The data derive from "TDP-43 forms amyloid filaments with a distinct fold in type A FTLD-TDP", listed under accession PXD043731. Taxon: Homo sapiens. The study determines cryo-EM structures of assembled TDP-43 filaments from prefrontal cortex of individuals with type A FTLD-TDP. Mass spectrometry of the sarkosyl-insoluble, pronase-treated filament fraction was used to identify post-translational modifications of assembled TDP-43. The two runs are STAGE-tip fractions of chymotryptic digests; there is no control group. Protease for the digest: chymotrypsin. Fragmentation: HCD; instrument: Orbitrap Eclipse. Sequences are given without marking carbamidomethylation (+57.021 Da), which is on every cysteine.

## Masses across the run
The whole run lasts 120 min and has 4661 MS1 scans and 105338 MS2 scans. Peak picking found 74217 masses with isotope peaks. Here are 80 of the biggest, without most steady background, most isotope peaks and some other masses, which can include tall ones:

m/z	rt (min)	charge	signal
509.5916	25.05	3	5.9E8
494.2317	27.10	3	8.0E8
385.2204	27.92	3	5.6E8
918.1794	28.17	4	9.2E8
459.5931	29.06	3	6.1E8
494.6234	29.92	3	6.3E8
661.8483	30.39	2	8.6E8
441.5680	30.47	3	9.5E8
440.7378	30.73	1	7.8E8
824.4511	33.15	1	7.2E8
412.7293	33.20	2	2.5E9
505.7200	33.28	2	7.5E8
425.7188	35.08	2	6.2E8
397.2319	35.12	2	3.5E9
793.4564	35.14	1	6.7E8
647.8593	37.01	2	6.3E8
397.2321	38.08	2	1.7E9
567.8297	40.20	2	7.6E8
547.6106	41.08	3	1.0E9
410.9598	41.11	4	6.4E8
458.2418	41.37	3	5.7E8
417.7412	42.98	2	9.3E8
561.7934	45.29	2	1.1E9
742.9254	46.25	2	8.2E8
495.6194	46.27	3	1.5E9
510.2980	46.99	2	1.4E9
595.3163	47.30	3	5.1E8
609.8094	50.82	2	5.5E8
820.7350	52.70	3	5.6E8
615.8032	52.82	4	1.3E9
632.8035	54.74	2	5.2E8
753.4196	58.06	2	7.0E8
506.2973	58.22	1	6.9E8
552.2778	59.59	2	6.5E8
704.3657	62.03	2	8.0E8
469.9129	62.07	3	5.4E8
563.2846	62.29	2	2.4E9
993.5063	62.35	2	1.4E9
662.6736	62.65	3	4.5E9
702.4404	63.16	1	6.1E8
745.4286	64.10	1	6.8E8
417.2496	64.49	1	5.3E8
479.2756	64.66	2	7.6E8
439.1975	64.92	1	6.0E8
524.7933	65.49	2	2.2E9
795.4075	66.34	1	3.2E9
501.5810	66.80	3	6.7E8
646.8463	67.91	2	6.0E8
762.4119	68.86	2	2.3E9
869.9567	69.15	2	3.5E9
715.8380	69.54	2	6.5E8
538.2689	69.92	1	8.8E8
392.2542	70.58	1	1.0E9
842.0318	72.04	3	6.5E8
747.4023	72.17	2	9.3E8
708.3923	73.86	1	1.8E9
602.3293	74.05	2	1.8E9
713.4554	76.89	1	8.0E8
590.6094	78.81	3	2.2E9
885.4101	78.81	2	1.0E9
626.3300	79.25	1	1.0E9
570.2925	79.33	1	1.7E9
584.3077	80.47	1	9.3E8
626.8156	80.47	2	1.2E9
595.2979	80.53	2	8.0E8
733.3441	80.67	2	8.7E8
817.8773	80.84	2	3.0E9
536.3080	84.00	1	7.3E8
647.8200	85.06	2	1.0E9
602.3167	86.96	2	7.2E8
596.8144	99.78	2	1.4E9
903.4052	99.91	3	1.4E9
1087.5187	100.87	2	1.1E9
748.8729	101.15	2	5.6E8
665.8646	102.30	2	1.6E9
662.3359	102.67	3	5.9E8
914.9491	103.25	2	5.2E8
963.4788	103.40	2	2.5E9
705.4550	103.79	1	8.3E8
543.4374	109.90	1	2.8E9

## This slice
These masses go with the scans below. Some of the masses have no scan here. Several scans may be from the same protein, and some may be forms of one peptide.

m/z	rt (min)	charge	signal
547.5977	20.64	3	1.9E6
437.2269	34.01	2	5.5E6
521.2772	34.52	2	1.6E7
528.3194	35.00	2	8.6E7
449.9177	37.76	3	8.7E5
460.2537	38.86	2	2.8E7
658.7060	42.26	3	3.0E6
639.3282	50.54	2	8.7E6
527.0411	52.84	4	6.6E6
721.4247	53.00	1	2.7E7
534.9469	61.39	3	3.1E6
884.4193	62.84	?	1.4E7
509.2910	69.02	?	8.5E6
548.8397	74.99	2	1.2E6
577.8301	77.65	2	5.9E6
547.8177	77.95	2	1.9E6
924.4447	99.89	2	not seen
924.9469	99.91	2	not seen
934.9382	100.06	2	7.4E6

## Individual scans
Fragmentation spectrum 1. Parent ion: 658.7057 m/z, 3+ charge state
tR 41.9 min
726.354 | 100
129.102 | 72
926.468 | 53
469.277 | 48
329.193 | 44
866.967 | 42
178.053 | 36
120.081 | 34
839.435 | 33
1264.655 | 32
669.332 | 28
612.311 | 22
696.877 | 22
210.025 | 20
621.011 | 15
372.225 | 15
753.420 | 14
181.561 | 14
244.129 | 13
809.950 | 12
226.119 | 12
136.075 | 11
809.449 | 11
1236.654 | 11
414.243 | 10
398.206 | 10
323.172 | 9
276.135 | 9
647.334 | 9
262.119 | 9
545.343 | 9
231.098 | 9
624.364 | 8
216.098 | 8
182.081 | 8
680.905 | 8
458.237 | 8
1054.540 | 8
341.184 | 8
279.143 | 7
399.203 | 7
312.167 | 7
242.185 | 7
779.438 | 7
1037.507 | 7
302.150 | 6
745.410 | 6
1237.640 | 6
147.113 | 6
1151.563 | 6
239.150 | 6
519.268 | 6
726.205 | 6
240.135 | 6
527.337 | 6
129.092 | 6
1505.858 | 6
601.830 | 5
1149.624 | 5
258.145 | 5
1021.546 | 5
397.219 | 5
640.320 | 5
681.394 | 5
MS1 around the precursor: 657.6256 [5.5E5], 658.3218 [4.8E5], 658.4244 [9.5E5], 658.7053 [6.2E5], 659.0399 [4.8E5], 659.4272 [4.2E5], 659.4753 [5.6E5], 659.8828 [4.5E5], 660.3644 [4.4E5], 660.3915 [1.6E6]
Rank 1: LKDQELSPREPVLPPQK
Confidence: very strong
Protein: NADH dehydrogenase [ubiquinone] 1 beta subcomplex subunit 6 (NDUFB6, O95139)
Explained peaks:
m/z 129.102: y1-H2O
m/z 469.277: y4
m/z 866.967: y15++
m/z 696.877: b12++
m/z 621.011: y16+++
m/z 372.225: y3
m/z 753.420: b13++
m/z 809.950: y14++ isotope
m/z 809.449: y14++
m/z 323.172: internal PPQ
m/z 647.334: b11++
m/z 624.364: y11++
m/z 680.905: y12++
m/z 399.203: b7-NH3++
m/z 242.185: b2
m/z 745.410: y13++
m/z 147.113: y1
m/z 1505.858: b13
m/z 258.145: y2-NH3

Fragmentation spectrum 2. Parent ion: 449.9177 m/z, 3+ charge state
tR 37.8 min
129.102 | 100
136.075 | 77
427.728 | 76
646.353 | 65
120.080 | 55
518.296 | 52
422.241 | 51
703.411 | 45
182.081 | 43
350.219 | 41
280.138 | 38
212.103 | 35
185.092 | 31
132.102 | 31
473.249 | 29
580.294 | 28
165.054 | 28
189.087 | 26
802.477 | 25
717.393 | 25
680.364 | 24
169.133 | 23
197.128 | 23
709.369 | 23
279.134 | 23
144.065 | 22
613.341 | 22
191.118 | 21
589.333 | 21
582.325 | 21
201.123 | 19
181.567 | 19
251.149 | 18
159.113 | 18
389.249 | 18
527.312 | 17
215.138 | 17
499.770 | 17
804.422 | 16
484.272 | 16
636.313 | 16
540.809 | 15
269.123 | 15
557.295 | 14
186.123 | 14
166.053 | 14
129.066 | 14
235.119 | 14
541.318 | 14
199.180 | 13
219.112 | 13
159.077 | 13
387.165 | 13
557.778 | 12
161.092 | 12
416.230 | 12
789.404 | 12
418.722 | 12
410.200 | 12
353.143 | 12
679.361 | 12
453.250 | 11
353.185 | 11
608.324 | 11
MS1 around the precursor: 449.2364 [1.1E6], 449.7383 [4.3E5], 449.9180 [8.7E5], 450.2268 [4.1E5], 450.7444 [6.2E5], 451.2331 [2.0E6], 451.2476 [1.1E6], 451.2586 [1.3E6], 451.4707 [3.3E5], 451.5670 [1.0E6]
Rank 1: VLHPPSAGAERTL
Confidence: very strong
Protein: Microtubule-associated protein 1S (MAP1S, Q66K74)
Explained peaks:
m/z 646.353: y6
m/z 518.296: y4
m/z 350.219: b3
m/z 132.102: y1
m/z 717.393: y7
m/z 613.341: b6-H2O
m/z 589.333: y5
m/z 389.249: y3
m/z 215.138: y2-H2O
m/z 499.770: y10++
m/z 804.422: y8
m/z 186.123: y3-H2O++
m/z 353.185: internal PPSA

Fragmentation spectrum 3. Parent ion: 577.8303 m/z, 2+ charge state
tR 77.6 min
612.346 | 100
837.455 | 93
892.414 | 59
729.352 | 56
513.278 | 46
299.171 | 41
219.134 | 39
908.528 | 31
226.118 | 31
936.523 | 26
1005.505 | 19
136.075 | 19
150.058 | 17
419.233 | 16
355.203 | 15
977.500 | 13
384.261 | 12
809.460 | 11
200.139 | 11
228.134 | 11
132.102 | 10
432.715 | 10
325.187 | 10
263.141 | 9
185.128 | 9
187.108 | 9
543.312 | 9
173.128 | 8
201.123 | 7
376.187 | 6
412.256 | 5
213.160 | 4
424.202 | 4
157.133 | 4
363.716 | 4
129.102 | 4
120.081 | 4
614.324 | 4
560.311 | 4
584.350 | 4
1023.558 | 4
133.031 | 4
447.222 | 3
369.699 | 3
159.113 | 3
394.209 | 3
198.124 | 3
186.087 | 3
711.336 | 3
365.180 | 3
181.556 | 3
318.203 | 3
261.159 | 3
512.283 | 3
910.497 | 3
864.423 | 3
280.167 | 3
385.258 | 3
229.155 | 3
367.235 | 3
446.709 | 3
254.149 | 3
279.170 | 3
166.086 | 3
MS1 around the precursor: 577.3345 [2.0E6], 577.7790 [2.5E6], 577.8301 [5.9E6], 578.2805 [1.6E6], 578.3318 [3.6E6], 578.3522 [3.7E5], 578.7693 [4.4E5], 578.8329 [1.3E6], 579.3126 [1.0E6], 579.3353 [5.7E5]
Rank 1: ARGLDVPQVSL
Confidence: very strong
Protein: Eukaryotic initiation factor 4A-III (EIF4A3, P38919)
Explained peaks:
m/z 612.346: b6
m/z 837.455: b8
m/z 513.278: b5
m/z 219.134: y2
m/z 908.528: a9
m/z 226.118: internal PQ
m/z 936.523: b9
m/z 419.233: b8++
m/z 355.203: b7++
m/z 809.460: a8
m/z 200.139: internal QV-CO
m/z 228.134: internal QV
m/z 132.102: y1
m/z 325.187: internal VPQ
m/z 187.108: internal VS
m/z 543.312: y5
m/z 201.123: y2-H2O
m/z 584.350: a6
m/z 1023.558: b10
m/z 159.113: internal VS-CO
m/z 198.124: internal PQ-CO
m/z 318.203: y3
m/z 512.283: b10++

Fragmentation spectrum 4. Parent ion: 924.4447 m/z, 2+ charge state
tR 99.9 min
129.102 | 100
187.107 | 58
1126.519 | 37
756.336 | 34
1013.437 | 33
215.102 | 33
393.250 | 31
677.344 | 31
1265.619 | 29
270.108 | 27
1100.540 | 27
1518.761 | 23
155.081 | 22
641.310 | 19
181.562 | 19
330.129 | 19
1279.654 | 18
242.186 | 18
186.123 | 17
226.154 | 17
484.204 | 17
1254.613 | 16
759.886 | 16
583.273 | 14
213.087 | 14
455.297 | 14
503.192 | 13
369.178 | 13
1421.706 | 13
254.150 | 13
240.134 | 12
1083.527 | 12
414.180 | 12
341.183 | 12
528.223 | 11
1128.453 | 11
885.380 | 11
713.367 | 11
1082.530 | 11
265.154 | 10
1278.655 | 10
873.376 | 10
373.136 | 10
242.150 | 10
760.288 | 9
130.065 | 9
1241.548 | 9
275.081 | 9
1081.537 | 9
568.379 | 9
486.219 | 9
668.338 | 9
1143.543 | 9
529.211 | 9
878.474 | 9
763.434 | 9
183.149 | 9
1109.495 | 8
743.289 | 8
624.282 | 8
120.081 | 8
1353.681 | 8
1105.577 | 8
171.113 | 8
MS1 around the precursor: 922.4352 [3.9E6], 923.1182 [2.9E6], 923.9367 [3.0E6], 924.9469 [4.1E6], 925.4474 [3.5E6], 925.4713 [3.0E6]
Rank 1: DVDPGVCNLDEQLKVF
Confidence: very strong
Protein: Microtubule-associated protein 1S (MAP1S, Q66K74)
Explained peaks:
m/z 187.107: a2
m/z 215.102: b2
m/z 393.250: y3
m/z 1265.619: y10
m/z 270.108: internal DPG
m/z 1518.761: y13
m/z 641.310: internal PGVCNL
m/z 330.129: b3
m/z 484.204: b5
m/z 759.886: y13++
m/z 583.273: b6
m/z 503.192: internal CNLD
m/z 369.178: internal VDPG
m/z 1421.706: y12
m/z 254.150: internal PGV
m/z 414.180: internal PGVC
m/z 528.223: internal PGVCN
m/z 265.154: y2
m/z 373.136: internal DEQ
m/z 486.219: internal LDEQ
m/z 763.434: y6
m/z 120.081: imm F
m/z 1105.577: y9

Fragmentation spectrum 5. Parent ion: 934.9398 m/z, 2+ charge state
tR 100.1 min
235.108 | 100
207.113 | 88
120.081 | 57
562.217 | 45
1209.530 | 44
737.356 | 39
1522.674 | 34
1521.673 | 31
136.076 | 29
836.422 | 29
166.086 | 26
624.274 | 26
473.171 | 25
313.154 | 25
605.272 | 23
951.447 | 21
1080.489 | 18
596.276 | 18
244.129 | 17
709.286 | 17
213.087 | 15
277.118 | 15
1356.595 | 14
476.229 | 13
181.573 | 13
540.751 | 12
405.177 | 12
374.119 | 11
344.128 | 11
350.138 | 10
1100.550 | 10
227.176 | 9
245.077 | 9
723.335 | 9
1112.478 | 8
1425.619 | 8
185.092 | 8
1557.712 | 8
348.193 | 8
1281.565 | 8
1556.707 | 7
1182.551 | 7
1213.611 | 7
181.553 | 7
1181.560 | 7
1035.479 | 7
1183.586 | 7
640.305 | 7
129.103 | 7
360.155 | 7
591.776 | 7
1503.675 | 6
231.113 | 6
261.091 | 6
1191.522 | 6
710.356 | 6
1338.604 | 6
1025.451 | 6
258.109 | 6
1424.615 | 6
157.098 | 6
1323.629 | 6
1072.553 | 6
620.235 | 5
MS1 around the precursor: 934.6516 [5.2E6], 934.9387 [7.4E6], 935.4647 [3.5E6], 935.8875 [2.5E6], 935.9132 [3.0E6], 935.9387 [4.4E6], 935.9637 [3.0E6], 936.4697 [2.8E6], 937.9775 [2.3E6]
Rank 1: AYLPSGSSAHLVDEEFF
Confidence: strong
Protein: Microtubule-associated protein 1S (MAP1S, Q66K74)
Explained peaks:
m/z 235.108: b2
m/z 207.113: a2
m/z 120.081: imm F
m/z 1522.674: y14 isotope
m/z 1521.673: y14
m/z 136.076: imm Y
m/z 166.086: y1
m/z 313.154: y2
m/z 374.119: internal DEE
m/z 1425.619: y13 isotope
m/z 1557.712: b15 isotope
m/z 348.193: b3
m/z 1556.707: b15
m/z 1035.479: y8
m/z 1503.675: y14-H2O
m/z 1424.615: y13

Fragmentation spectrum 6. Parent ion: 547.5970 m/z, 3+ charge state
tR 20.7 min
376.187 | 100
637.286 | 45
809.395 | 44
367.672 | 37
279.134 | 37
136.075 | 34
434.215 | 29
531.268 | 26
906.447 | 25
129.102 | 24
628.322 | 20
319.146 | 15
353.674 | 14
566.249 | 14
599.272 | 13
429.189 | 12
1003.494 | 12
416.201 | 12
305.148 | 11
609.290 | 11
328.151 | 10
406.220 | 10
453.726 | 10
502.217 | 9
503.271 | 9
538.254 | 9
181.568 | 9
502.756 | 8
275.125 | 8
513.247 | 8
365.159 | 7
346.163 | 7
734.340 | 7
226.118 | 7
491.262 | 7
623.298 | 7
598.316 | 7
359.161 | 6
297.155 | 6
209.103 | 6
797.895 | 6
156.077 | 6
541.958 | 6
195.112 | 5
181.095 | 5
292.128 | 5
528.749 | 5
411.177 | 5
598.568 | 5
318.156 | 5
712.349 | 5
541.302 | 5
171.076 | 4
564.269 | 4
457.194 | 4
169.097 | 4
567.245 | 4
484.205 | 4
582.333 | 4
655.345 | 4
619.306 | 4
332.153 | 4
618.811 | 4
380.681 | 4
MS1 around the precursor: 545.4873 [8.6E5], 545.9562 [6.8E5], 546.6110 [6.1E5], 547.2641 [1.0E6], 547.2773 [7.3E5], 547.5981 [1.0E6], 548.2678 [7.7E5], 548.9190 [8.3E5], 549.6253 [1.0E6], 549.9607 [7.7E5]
Rank 1: YQHHAPPPQAHPPY picked at isotope +1
Confidence: very strong
Protein: YTH domain-containing protein 1 (YTHDC1, Q96MU7)
Explained peaks:
m/z 376.187: y3
m/z 637.286: b5
m/z 809.395: y7
m/z 367.672: b6++
m/z 279.134: y2
m/z 136.075: imm Y
m/z 434.215: internal PQAH
m/z 531.268: internal PPQAH
m/z 906.447: y8
m/z 628.322: internal PPPQAH
m/z 319.146: b5++
m/z 566.249: b4
m/z 429.189: b3
m/z 1003.494: y9
m/z 416.201: b7++
m/z 609.290: a5
m/z 453.726: y8++
m/z 538.254: a4
m/z 275.125: internal HH
m/z 513.247: y4
m/z 346.163: internal HHA
m/z 734.340: b6
m/z 226.118: internal PQ
m/z 491.262: internal PPPQA
m/z 359.161: b6-NH3++
m/z 297.155: internal PQA
m/z 209.103: internal HA
m/z 195.112: internal PP
m/z 292.128: b2
m/z 528.749: b9++
m/z 411.177: b3-H2O
m/z 712.349: y6
m/z 564.269: b10++
m/z 169.097: internal AP

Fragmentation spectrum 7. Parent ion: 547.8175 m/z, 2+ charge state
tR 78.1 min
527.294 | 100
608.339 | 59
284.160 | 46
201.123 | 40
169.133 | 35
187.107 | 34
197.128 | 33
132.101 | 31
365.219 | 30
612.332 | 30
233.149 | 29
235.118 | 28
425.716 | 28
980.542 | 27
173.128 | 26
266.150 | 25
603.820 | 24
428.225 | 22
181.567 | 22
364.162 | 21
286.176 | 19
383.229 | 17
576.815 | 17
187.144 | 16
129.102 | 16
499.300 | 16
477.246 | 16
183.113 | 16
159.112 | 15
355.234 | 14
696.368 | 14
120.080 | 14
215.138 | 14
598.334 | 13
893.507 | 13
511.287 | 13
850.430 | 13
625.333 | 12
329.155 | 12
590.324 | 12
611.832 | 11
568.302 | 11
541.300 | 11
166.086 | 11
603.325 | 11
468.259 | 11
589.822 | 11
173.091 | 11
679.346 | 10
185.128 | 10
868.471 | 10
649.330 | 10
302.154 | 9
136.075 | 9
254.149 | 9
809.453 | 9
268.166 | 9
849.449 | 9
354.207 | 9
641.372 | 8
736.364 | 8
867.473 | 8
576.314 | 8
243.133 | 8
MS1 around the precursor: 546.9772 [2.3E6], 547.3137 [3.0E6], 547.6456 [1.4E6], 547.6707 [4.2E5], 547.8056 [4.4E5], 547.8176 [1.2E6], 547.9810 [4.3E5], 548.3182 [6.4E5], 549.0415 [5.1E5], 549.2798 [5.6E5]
Rank 1: ISATLPHEIL picked at isotope +1
Confidence: very strong
Protein: Eukaryotic initiation factor 4A-III (EIF4A3, P38919)
Explained peaks:
m/z 608.339: y5
m/z 201.123: b2
m/z 132.101: y1
m/z 980.542: y9
m/z 173.128: a2
m/z 364.162: internal PHE
m/z 286.176: internal ATL
m/z 383.229: internal ATLP
m/z 477.246: internal LPHE
m/z 183.113: b2-H2O
m/z 893.507: y8
m/z 511.287: y4
m/z 590.324: y5-H2O
m/z 254.149: b3-H2O
m/z 268.166: internal ATL-H2O
m/z 849.449: b8

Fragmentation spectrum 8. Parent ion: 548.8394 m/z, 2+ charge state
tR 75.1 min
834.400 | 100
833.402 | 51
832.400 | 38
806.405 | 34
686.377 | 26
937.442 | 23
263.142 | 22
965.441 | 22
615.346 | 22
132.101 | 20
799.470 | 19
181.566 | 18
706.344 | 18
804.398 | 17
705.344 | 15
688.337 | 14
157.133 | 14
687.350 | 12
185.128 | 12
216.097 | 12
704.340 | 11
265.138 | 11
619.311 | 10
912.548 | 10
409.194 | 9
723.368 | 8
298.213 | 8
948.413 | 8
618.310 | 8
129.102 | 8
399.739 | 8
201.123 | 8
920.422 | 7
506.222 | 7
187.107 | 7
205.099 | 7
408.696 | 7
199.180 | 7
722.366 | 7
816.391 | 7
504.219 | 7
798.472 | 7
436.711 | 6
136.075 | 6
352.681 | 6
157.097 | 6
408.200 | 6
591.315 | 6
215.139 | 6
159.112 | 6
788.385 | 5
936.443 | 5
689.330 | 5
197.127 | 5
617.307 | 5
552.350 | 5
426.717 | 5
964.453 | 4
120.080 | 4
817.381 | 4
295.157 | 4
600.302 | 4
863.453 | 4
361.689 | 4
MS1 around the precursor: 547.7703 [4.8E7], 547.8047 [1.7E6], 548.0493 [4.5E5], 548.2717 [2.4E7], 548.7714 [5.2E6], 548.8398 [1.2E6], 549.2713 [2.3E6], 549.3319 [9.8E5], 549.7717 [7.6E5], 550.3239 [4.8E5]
Rank 1: ALILAPTREL
Confidence: strong
Protein: Eukaryotic initiation factor 4A-III (EIF4A3, P38919) (or a close relative)
Explained peaks:
m/z 686.377: y6
m/z 615.346: y5
m/z 132.101: y1
m/z 799.470: y7
m/z 157.133: a2
m/z 185.128: b2
m/z 912.548: y8
m/z 298.213: b3

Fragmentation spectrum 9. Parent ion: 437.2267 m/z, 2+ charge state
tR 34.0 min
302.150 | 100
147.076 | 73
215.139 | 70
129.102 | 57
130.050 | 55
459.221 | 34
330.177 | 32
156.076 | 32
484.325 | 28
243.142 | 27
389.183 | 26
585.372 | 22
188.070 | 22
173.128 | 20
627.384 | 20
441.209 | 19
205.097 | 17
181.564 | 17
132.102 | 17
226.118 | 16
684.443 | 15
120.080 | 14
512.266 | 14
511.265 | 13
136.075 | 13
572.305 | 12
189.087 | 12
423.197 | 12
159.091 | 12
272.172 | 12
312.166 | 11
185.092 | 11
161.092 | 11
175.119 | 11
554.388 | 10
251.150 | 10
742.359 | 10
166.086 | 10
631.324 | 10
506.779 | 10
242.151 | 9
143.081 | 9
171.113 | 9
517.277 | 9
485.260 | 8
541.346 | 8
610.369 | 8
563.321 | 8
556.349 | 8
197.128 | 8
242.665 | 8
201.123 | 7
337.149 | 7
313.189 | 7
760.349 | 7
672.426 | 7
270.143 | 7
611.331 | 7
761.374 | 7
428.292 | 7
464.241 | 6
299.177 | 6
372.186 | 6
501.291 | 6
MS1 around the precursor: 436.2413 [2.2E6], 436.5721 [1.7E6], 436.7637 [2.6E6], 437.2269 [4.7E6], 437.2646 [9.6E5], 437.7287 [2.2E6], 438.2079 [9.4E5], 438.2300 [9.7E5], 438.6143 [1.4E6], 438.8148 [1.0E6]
Rank 1: LENKSPW
Confidence: very strong
Protein: NADH dehydrogenase [ubiquinone] 1 beta subcomplex subunit 6 (NDUFB6, O95139)
Explained peaks:
m/z 302.150: y2
m/z 215.139: a2
m/z 459.221: internal ENKS
m/z 330.177: internal NKS
m/z 243.142: b4++
m/z 389.183: y3
m/z 205.097: y1
m/z 572.305: b5
m/z 159.091: imm W
m/z 312.166: internal NKS-H2O
m/z 742.359: y6-H2O
m/z 631.324: y5
m/z 517.277: y4
m/z 313.189: internal KSP
m/z 372.186: internal ENK

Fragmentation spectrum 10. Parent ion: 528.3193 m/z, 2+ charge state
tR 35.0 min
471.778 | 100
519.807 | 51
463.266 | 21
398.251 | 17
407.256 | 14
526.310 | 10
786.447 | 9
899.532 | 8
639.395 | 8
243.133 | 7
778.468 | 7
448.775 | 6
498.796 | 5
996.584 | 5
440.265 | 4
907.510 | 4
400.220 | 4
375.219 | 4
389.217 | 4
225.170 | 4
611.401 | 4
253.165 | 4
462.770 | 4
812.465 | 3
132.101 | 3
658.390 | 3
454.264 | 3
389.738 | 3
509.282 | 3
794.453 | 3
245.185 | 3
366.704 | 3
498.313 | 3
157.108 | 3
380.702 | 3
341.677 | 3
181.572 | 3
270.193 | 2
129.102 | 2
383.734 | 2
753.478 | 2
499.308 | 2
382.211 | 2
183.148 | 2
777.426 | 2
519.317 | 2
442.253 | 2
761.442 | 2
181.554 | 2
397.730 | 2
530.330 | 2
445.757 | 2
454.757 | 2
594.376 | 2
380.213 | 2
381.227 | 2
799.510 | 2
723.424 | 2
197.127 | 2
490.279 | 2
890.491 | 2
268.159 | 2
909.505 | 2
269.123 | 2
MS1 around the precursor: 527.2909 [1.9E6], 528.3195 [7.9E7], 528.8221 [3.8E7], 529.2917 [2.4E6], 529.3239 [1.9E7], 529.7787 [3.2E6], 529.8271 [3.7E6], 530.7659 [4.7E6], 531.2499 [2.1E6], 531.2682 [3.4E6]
Rank 1: no peptide assigned

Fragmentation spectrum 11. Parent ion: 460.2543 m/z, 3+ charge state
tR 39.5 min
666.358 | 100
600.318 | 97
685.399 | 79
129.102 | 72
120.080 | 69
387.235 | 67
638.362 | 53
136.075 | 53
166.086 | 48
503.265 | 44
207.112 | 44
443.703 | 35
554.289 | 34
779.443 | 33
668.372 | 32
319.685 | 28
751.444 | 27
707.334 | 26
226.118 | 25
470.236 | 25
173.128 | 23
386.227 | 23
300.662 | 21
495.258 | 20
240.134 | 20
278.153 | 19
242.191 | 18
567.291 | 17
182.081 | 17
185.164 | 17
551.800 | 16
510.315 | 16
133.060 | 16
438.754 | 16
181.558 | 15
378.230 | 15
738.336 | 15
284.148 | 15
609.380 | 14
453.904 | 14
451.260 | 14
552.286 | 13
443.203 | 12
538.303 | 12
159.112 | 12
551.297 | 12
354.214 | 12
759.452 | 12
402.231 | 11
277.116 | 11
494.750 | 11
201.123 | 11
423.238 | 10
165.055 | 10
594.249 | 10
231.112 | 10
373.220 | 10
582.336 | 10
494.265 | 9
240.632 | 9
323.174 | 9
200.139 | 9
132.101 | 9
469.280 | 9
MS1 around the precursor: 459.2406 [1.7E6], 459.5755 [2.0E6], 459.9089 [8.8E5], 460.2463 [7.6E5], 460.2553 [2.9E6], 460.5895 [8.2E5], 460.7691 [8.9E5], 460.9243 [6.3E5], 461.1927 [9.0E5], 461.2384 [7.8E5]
Rank 1: SPREPVLPPQKM
Confidence: very strong
Protein: NADH dehydrogenase [ubiquinone] 1 beta subcomplex subunit 6 (NDUFB6, O95139)
Explained peaks:
m/z 666.358: b6
m/z 600.318: y5
m/z 638.362: a6
m/z 503.265: y4
m/z 779.443: b7
m/z 751.444: a7
m/z 470.236: b4
m/z 300.662: y5++
m/z 278.153: y2
m/z 567.291: b5
m/z 438.754: b8++
m/z 284.148: b5++
m/z 354.214: internal PQK
m/z 323.174: internal PPQ

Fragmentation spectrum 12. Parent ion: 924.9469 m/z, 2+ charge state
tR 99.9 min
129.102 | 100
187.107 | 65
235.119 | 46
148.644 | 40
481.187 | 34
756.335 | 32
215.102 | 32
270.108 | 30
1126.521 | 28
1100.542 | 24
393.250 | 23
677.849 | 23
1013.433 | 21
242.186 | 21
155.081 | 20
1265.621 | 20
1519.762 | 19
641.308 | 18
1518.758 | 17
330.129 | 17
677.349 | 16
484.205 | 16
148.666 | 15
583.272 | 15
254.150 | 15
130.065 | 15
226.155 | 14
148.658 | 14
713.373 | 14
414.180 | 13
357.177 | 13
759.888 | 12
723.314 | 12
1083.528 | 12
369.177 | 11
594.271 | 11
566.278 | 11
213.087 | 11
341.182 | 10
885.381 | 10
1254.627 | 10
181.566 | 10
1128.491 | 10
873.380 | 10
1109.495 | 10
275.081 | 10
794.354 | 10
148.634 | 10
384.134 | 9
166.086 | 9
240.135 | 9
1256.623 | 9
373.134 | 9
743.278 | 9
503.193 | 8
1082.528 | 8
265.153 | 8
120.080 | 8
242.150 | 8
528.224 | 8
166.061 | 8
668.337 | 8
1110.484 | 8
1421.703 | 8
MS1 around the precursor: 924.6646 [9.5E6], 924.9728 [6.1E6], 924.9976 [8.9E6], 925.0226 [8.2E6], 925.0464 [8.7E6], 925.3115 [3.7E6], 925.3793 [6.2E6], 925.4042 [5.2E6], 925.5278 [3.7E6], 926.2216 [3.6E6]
Rank 1: DVDPGVCNLDEQLKVF picked at isotope +1
Confidence: very strong
Protein: Microtubule-associated protein 1S (MAP1S, Q66K74)
Explained peaks:
m/z 187.107: a2
m/z 215.102: b2
m/z 270.108: internal DPG
m/z 393.250: y3
m/z 1265.621: y10
m/z 1519.762: y13 isotope
m/z 641.308: internal PGVCNL
m/z 1518.758: y13
m/z 330.129: b3
m/z 484.205: b5
m/z 583.272: b6
m/z 254.150: internal PGV
m/z 414.180: internal PGVC
m/z 759.888: y13++
m/z 369.177: internal VDPG
m/z 166.086: y1
m/z 373.134: internal DEQ
m/z 503.193: internal CNLD
m/z 265.153: y2
m/z 120.080: imm F
m/z 528.224: internal PGVCN
m/z 1421.703: y12

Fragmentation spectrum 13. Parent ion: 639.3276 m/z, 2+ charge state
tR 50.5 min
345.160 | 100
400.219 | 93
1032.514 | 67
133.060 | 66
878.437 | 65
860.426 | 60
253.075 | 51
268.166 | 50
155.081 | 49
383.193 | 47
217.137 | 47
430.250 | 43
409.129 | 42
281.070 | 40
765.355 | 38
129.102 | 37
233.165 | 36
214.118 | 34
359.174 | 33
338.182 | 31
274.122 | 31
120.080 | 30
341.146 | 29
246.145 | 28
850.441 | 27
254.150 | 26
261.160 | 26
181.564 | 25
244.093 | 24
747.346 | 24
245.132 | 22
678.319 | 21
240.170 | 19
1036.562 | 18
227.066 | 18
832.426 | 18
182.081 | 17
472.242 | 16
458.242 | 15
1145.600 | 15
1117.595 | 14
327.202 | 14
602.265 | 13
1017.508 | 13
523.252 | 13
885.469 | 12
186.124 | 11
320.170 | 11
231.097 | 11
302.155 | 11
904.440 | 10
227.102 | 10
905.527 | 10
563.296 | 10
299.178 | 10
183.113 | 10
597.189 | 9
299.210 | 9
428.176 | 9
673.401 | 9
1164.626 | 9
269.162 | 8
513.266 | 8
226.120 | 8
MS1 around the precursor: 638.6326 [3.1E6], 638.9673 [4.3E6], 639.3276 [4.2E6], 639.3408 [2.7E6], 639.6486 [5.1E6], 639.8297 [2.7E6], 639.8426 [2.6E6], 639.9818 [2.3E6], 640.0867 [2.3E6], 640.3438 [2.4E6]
Rank 1: VTHPGADSLPGLN
Confidence: very strong
Protein: Microtubule-associated protein 1S (MAP1S, Q66K74)
Explained peaks:
m/z 400.219: y4
m/z 1032.514: b11
m/z 133.060: y1
m/z 878.437: b9
m/z 860.426: b9-H2O
m/z 268.166: internal LPG
m/z 383.193: y4-NH3
m/z 765.355: b8
m/z 338.182: b3
m/z 341.146: internal PGAD
m/z 246.145: y2
m/z 850.441: a9
m/z 244.093: internal GAD
m/z 747.346: b8-H2O
m/z 678.319: b7
m/z 1145.600: b12
m/z 1117.595: a12
m/z 320.170: b3-H2O
m/z 563.296: b6
m/z 183.113: b2-H2O
m/z 428.176: internal PGADS
m/z 226.120: internal PGA

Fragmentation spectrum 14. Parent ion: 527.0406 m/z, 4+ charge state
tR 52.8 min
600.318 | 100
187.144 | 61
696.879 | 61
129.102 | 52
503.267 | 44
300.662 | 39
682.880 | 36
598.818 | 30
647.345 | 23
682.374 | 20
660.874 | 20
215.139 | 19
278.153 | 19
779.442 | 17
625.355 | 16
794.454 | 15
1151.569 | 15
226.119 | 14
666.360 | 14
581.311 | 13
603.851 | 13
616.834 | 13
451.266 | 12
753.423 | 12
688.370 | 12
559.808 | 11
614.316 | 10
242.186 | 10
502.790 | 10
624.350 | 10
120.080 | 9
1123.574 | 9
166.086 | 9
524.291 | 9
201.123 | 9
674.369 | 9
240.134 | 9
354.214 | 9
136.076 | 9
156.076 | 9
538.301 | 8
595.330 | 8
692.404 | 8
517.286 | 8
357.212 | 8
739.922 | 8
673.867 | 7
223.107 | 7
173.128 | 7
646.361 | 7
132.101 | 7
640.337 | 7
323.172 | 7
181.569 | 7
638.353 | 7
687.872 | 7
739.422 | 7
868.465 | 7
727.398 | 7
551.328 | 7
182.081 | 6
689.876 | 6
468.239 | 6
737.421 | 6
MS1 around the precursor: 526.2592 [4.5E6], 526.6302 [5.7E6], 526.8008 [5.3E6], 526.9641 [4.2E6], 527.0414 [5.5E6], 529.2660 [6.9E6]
Relative to scan 1, the neutral mass is about 131.04 Da heavier. Recurring here: that scan's b2, b11++, b12++ and b13++. Moved by the same mass, divided by the ion's charge: scan 1's y1 to 278.153 (y2 here), y3 to 503.267 (y4 here), y4 to 600.318 (y5 here), y11++ to 689.876 (y12++ here).
Rank 1: LKDQELSPREPVLPPQKM
Confidence: very strong
Protein: NADH dehydrogenase [ubiquinone] 1 beta subcomplex subunit 6 (NDUFB6, O95139)
Explained peaks:
m/z 600.318: y5
m/z 696.879: b12++
m/z 503.267: y4
m/z 300.662: y5++
m/z 598.818: b10++
m/z 647.345: b11++
m/z 278.153: y2
m/z 226.119: internal PQ
m/z 451.266: internal PPQK
m/z 753.423: b13++
m/z 688.370: b12-NH3++
m/z 614.316: b5
m/z 242.186: b2
m/z 201.123: internal LS
m/z 354.214: internal PQK
m/z 357.212: b3
m/z 173.128: internal LS-CO
m/z 646.361: y11++
m/z 323.172: internal PPQ
m/z 687.872: b12-H2O++
m/z 727.398: b6
m/z 689.876: y12++
m/z 737.421: y13-H2O++

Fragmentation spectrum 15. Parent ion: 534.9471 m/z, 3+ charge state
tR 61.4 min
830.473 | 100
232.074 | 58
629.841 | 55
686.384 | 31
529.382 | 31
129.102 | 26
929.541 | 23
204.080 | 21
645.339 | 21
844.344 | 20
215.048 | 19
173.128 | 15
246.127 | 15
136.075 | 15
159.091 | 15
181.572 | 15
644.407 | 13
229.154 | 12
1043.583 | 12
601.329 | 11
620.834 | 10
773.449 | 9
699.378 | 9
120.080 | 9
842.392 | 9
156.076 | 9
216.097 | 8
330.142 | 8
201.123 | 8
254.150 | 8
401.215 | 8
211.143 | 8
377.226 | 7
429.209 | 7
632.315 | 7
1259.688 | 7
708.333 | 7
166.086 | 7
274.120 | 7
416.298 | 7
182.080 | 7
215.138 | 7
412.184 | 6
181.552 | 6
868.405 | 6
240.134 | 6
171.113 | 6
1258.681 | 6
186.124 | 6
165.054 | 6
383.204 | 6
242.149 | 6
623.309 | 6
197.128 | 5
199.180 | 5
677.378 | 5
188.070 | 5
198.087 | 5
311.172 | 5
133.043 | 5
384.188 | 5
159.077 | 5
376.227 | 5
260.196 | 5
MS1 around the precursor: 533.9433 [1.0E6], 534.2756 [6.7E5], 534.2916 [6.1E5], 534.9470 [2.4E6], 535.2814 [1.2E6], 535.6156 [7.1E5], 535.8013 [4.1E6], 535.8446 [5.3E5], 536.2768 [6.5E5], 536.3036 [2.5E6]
Rank 1: ACIGGTNVGEDIRKL
Confidence: very strong
Protein: Eukaryotic initiation factor 4A-III (EIF4A3, P38919)
Explained peaks:
m/z 830.473: y7
m/z 232.074: b2
m/z 629.841: y12++
m/z 686.384: y13++
m/z 529.382: y4
m/z 929.541: y8
m/z 204.080: a2
m/z 246.127: internal CI-CO
m/z 644.407: y5
m/z 1043.583: y9
m/z 601.329: y11++
m/z 620.834: y12-H2O++
m/z 773.449: y6
m/z 216.097: internal TN
m/z 330.142: internal GGTN
m/z 1259.688: y12 isotope
m/z 274.120: internal CI
m/z 416.298: y3
m/z 171.113: internal IG
m/z 1258.681: y12
m/z 677.378: y13-H2O++
m/z 198.087: internal TN-H2O
m/z 133.043: imm C(cam)
m/z 159.077: internal GT
m/z 260.196: y2

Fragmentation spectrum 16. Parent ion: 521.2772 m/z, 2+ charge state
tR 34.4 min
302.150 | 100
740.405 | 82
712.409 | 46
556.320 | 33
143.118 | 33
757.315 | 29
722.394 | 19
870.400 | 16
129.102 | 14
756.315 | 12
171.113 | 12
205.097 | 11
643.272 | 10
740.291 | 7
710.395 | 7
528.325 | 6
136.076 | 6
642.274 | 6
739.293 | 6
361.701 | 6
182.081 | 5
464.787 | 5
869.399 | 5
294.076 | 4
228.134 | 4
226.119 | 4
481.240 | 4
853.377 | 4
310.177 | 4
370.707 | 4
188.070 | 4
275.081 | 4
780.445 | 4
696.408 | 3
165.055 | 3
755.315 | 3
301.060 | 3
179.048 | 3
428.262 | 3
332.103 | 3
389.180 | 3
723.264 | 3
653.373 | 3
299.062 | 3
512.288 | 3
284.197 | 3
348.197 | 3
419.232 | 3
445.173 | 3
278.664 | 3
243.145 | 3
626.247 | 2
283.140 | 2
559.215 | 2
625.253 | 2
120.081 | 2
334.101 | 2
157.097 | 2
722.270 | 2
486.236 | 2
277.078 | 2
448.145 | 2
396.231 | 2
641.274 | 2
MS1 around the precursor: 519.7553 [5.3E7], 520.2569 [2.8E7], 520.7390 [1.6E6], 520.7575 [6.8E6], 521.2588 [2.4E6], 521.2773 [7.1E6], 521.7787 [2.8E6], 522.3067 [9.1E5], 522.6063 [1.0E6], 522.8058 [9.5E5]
Rank 1: VARTQPSPW
Confidence: very strong
Protein: V-type proton ATPase subunit S1 (ATP6AP1, Q15904)
Explained peaks:
m/z 302.150: y2
m/z 740.405: b7
m/z 712.409: a7
m/z 556.320: b5
m/z 143.118: a2
m/z 722.394: b7-H2O
m/z 171.113: b2
m/z 205.097: y1
m/z 528.325: a5
m/z 361.701: b7-H2O++
m/z 226.119: internal QP
m/z 370.707: b7++
m/z 428.262: b4
m/z 389.180: y3
m/z 653.373: b6
m/z 419.232: b8++
m/z 278.664: b5++
m/z 486.236: y4

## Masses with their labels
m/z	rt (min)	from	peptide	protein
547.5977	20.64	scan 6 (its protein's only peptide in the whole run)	YQHHAPPPQAHPPY picked at isotope +1	YTHDC1 (rests on one peptide)
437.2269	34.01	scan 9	LENKSPW	NDUFB6
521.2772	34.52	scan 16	VARTQPSPW	ATP6AP1
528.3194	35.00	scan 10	unassigned	-
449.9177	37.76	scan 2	VLHPPSAGAERTL	MAP1S
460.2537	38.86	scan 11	SPREPVLPPQKM	NDUFB6
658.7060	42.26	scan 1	LKDQELSPREPVLPPQK	NDUFB6
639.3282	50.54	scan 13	VTHPGADSLPGLN	MAP1S
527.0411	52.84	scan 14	LKDQELSPREPVLPPQKM	NDUFB6
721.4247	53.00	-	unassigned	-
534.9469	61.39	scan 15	ACIGGTNVGEDIRKL	EIF4A3
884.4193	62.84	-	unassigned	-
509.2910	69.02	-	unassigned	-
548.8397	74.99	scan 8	ALILAPTREL	EIF4A3 (or a close relative)
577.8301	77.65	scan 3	ARGLDVPQVSL	EIF4A3
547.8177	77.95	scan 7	ISATLPHEIL picked at isotope +1	EIF4A3
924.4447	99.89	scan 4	DVDPGVCNLDEQLKVF	MAP1S
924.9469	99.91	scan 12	DVDPGVCNLDEQLKVF picked at isotope +1	MAP1S
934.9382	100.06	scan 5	AYLPSGSSAHLVDEEFF	MAP1S

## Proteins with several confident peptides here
- Scans 1, 9, 11 and 14: 4 peptides of NADH dehydrogenase [ubiquinone] 1 beta subcomplex subunit 6 (NDUFB6, O95139). These scans cover residues 23-40 and 51-57 of its 128 residues.
- Scans 2, 4, 5, 12 and 13: 4 peptides of Microtubule-associated protein 1S (MAP1S, Q66K74). These scans cover residues 45-60, 290-302, 397-409 and 952-968 of its 1059 residues.
- Scans 3, 7, 8 and 15: 4 peptides of Eukaryotic initiation factor 4A-III (EIF4A3, P38919). These scans cover residues 109-118, 139-153, 217-226 and 338-348 of its 411 residues. 1 of the peptides could also come from a close relative.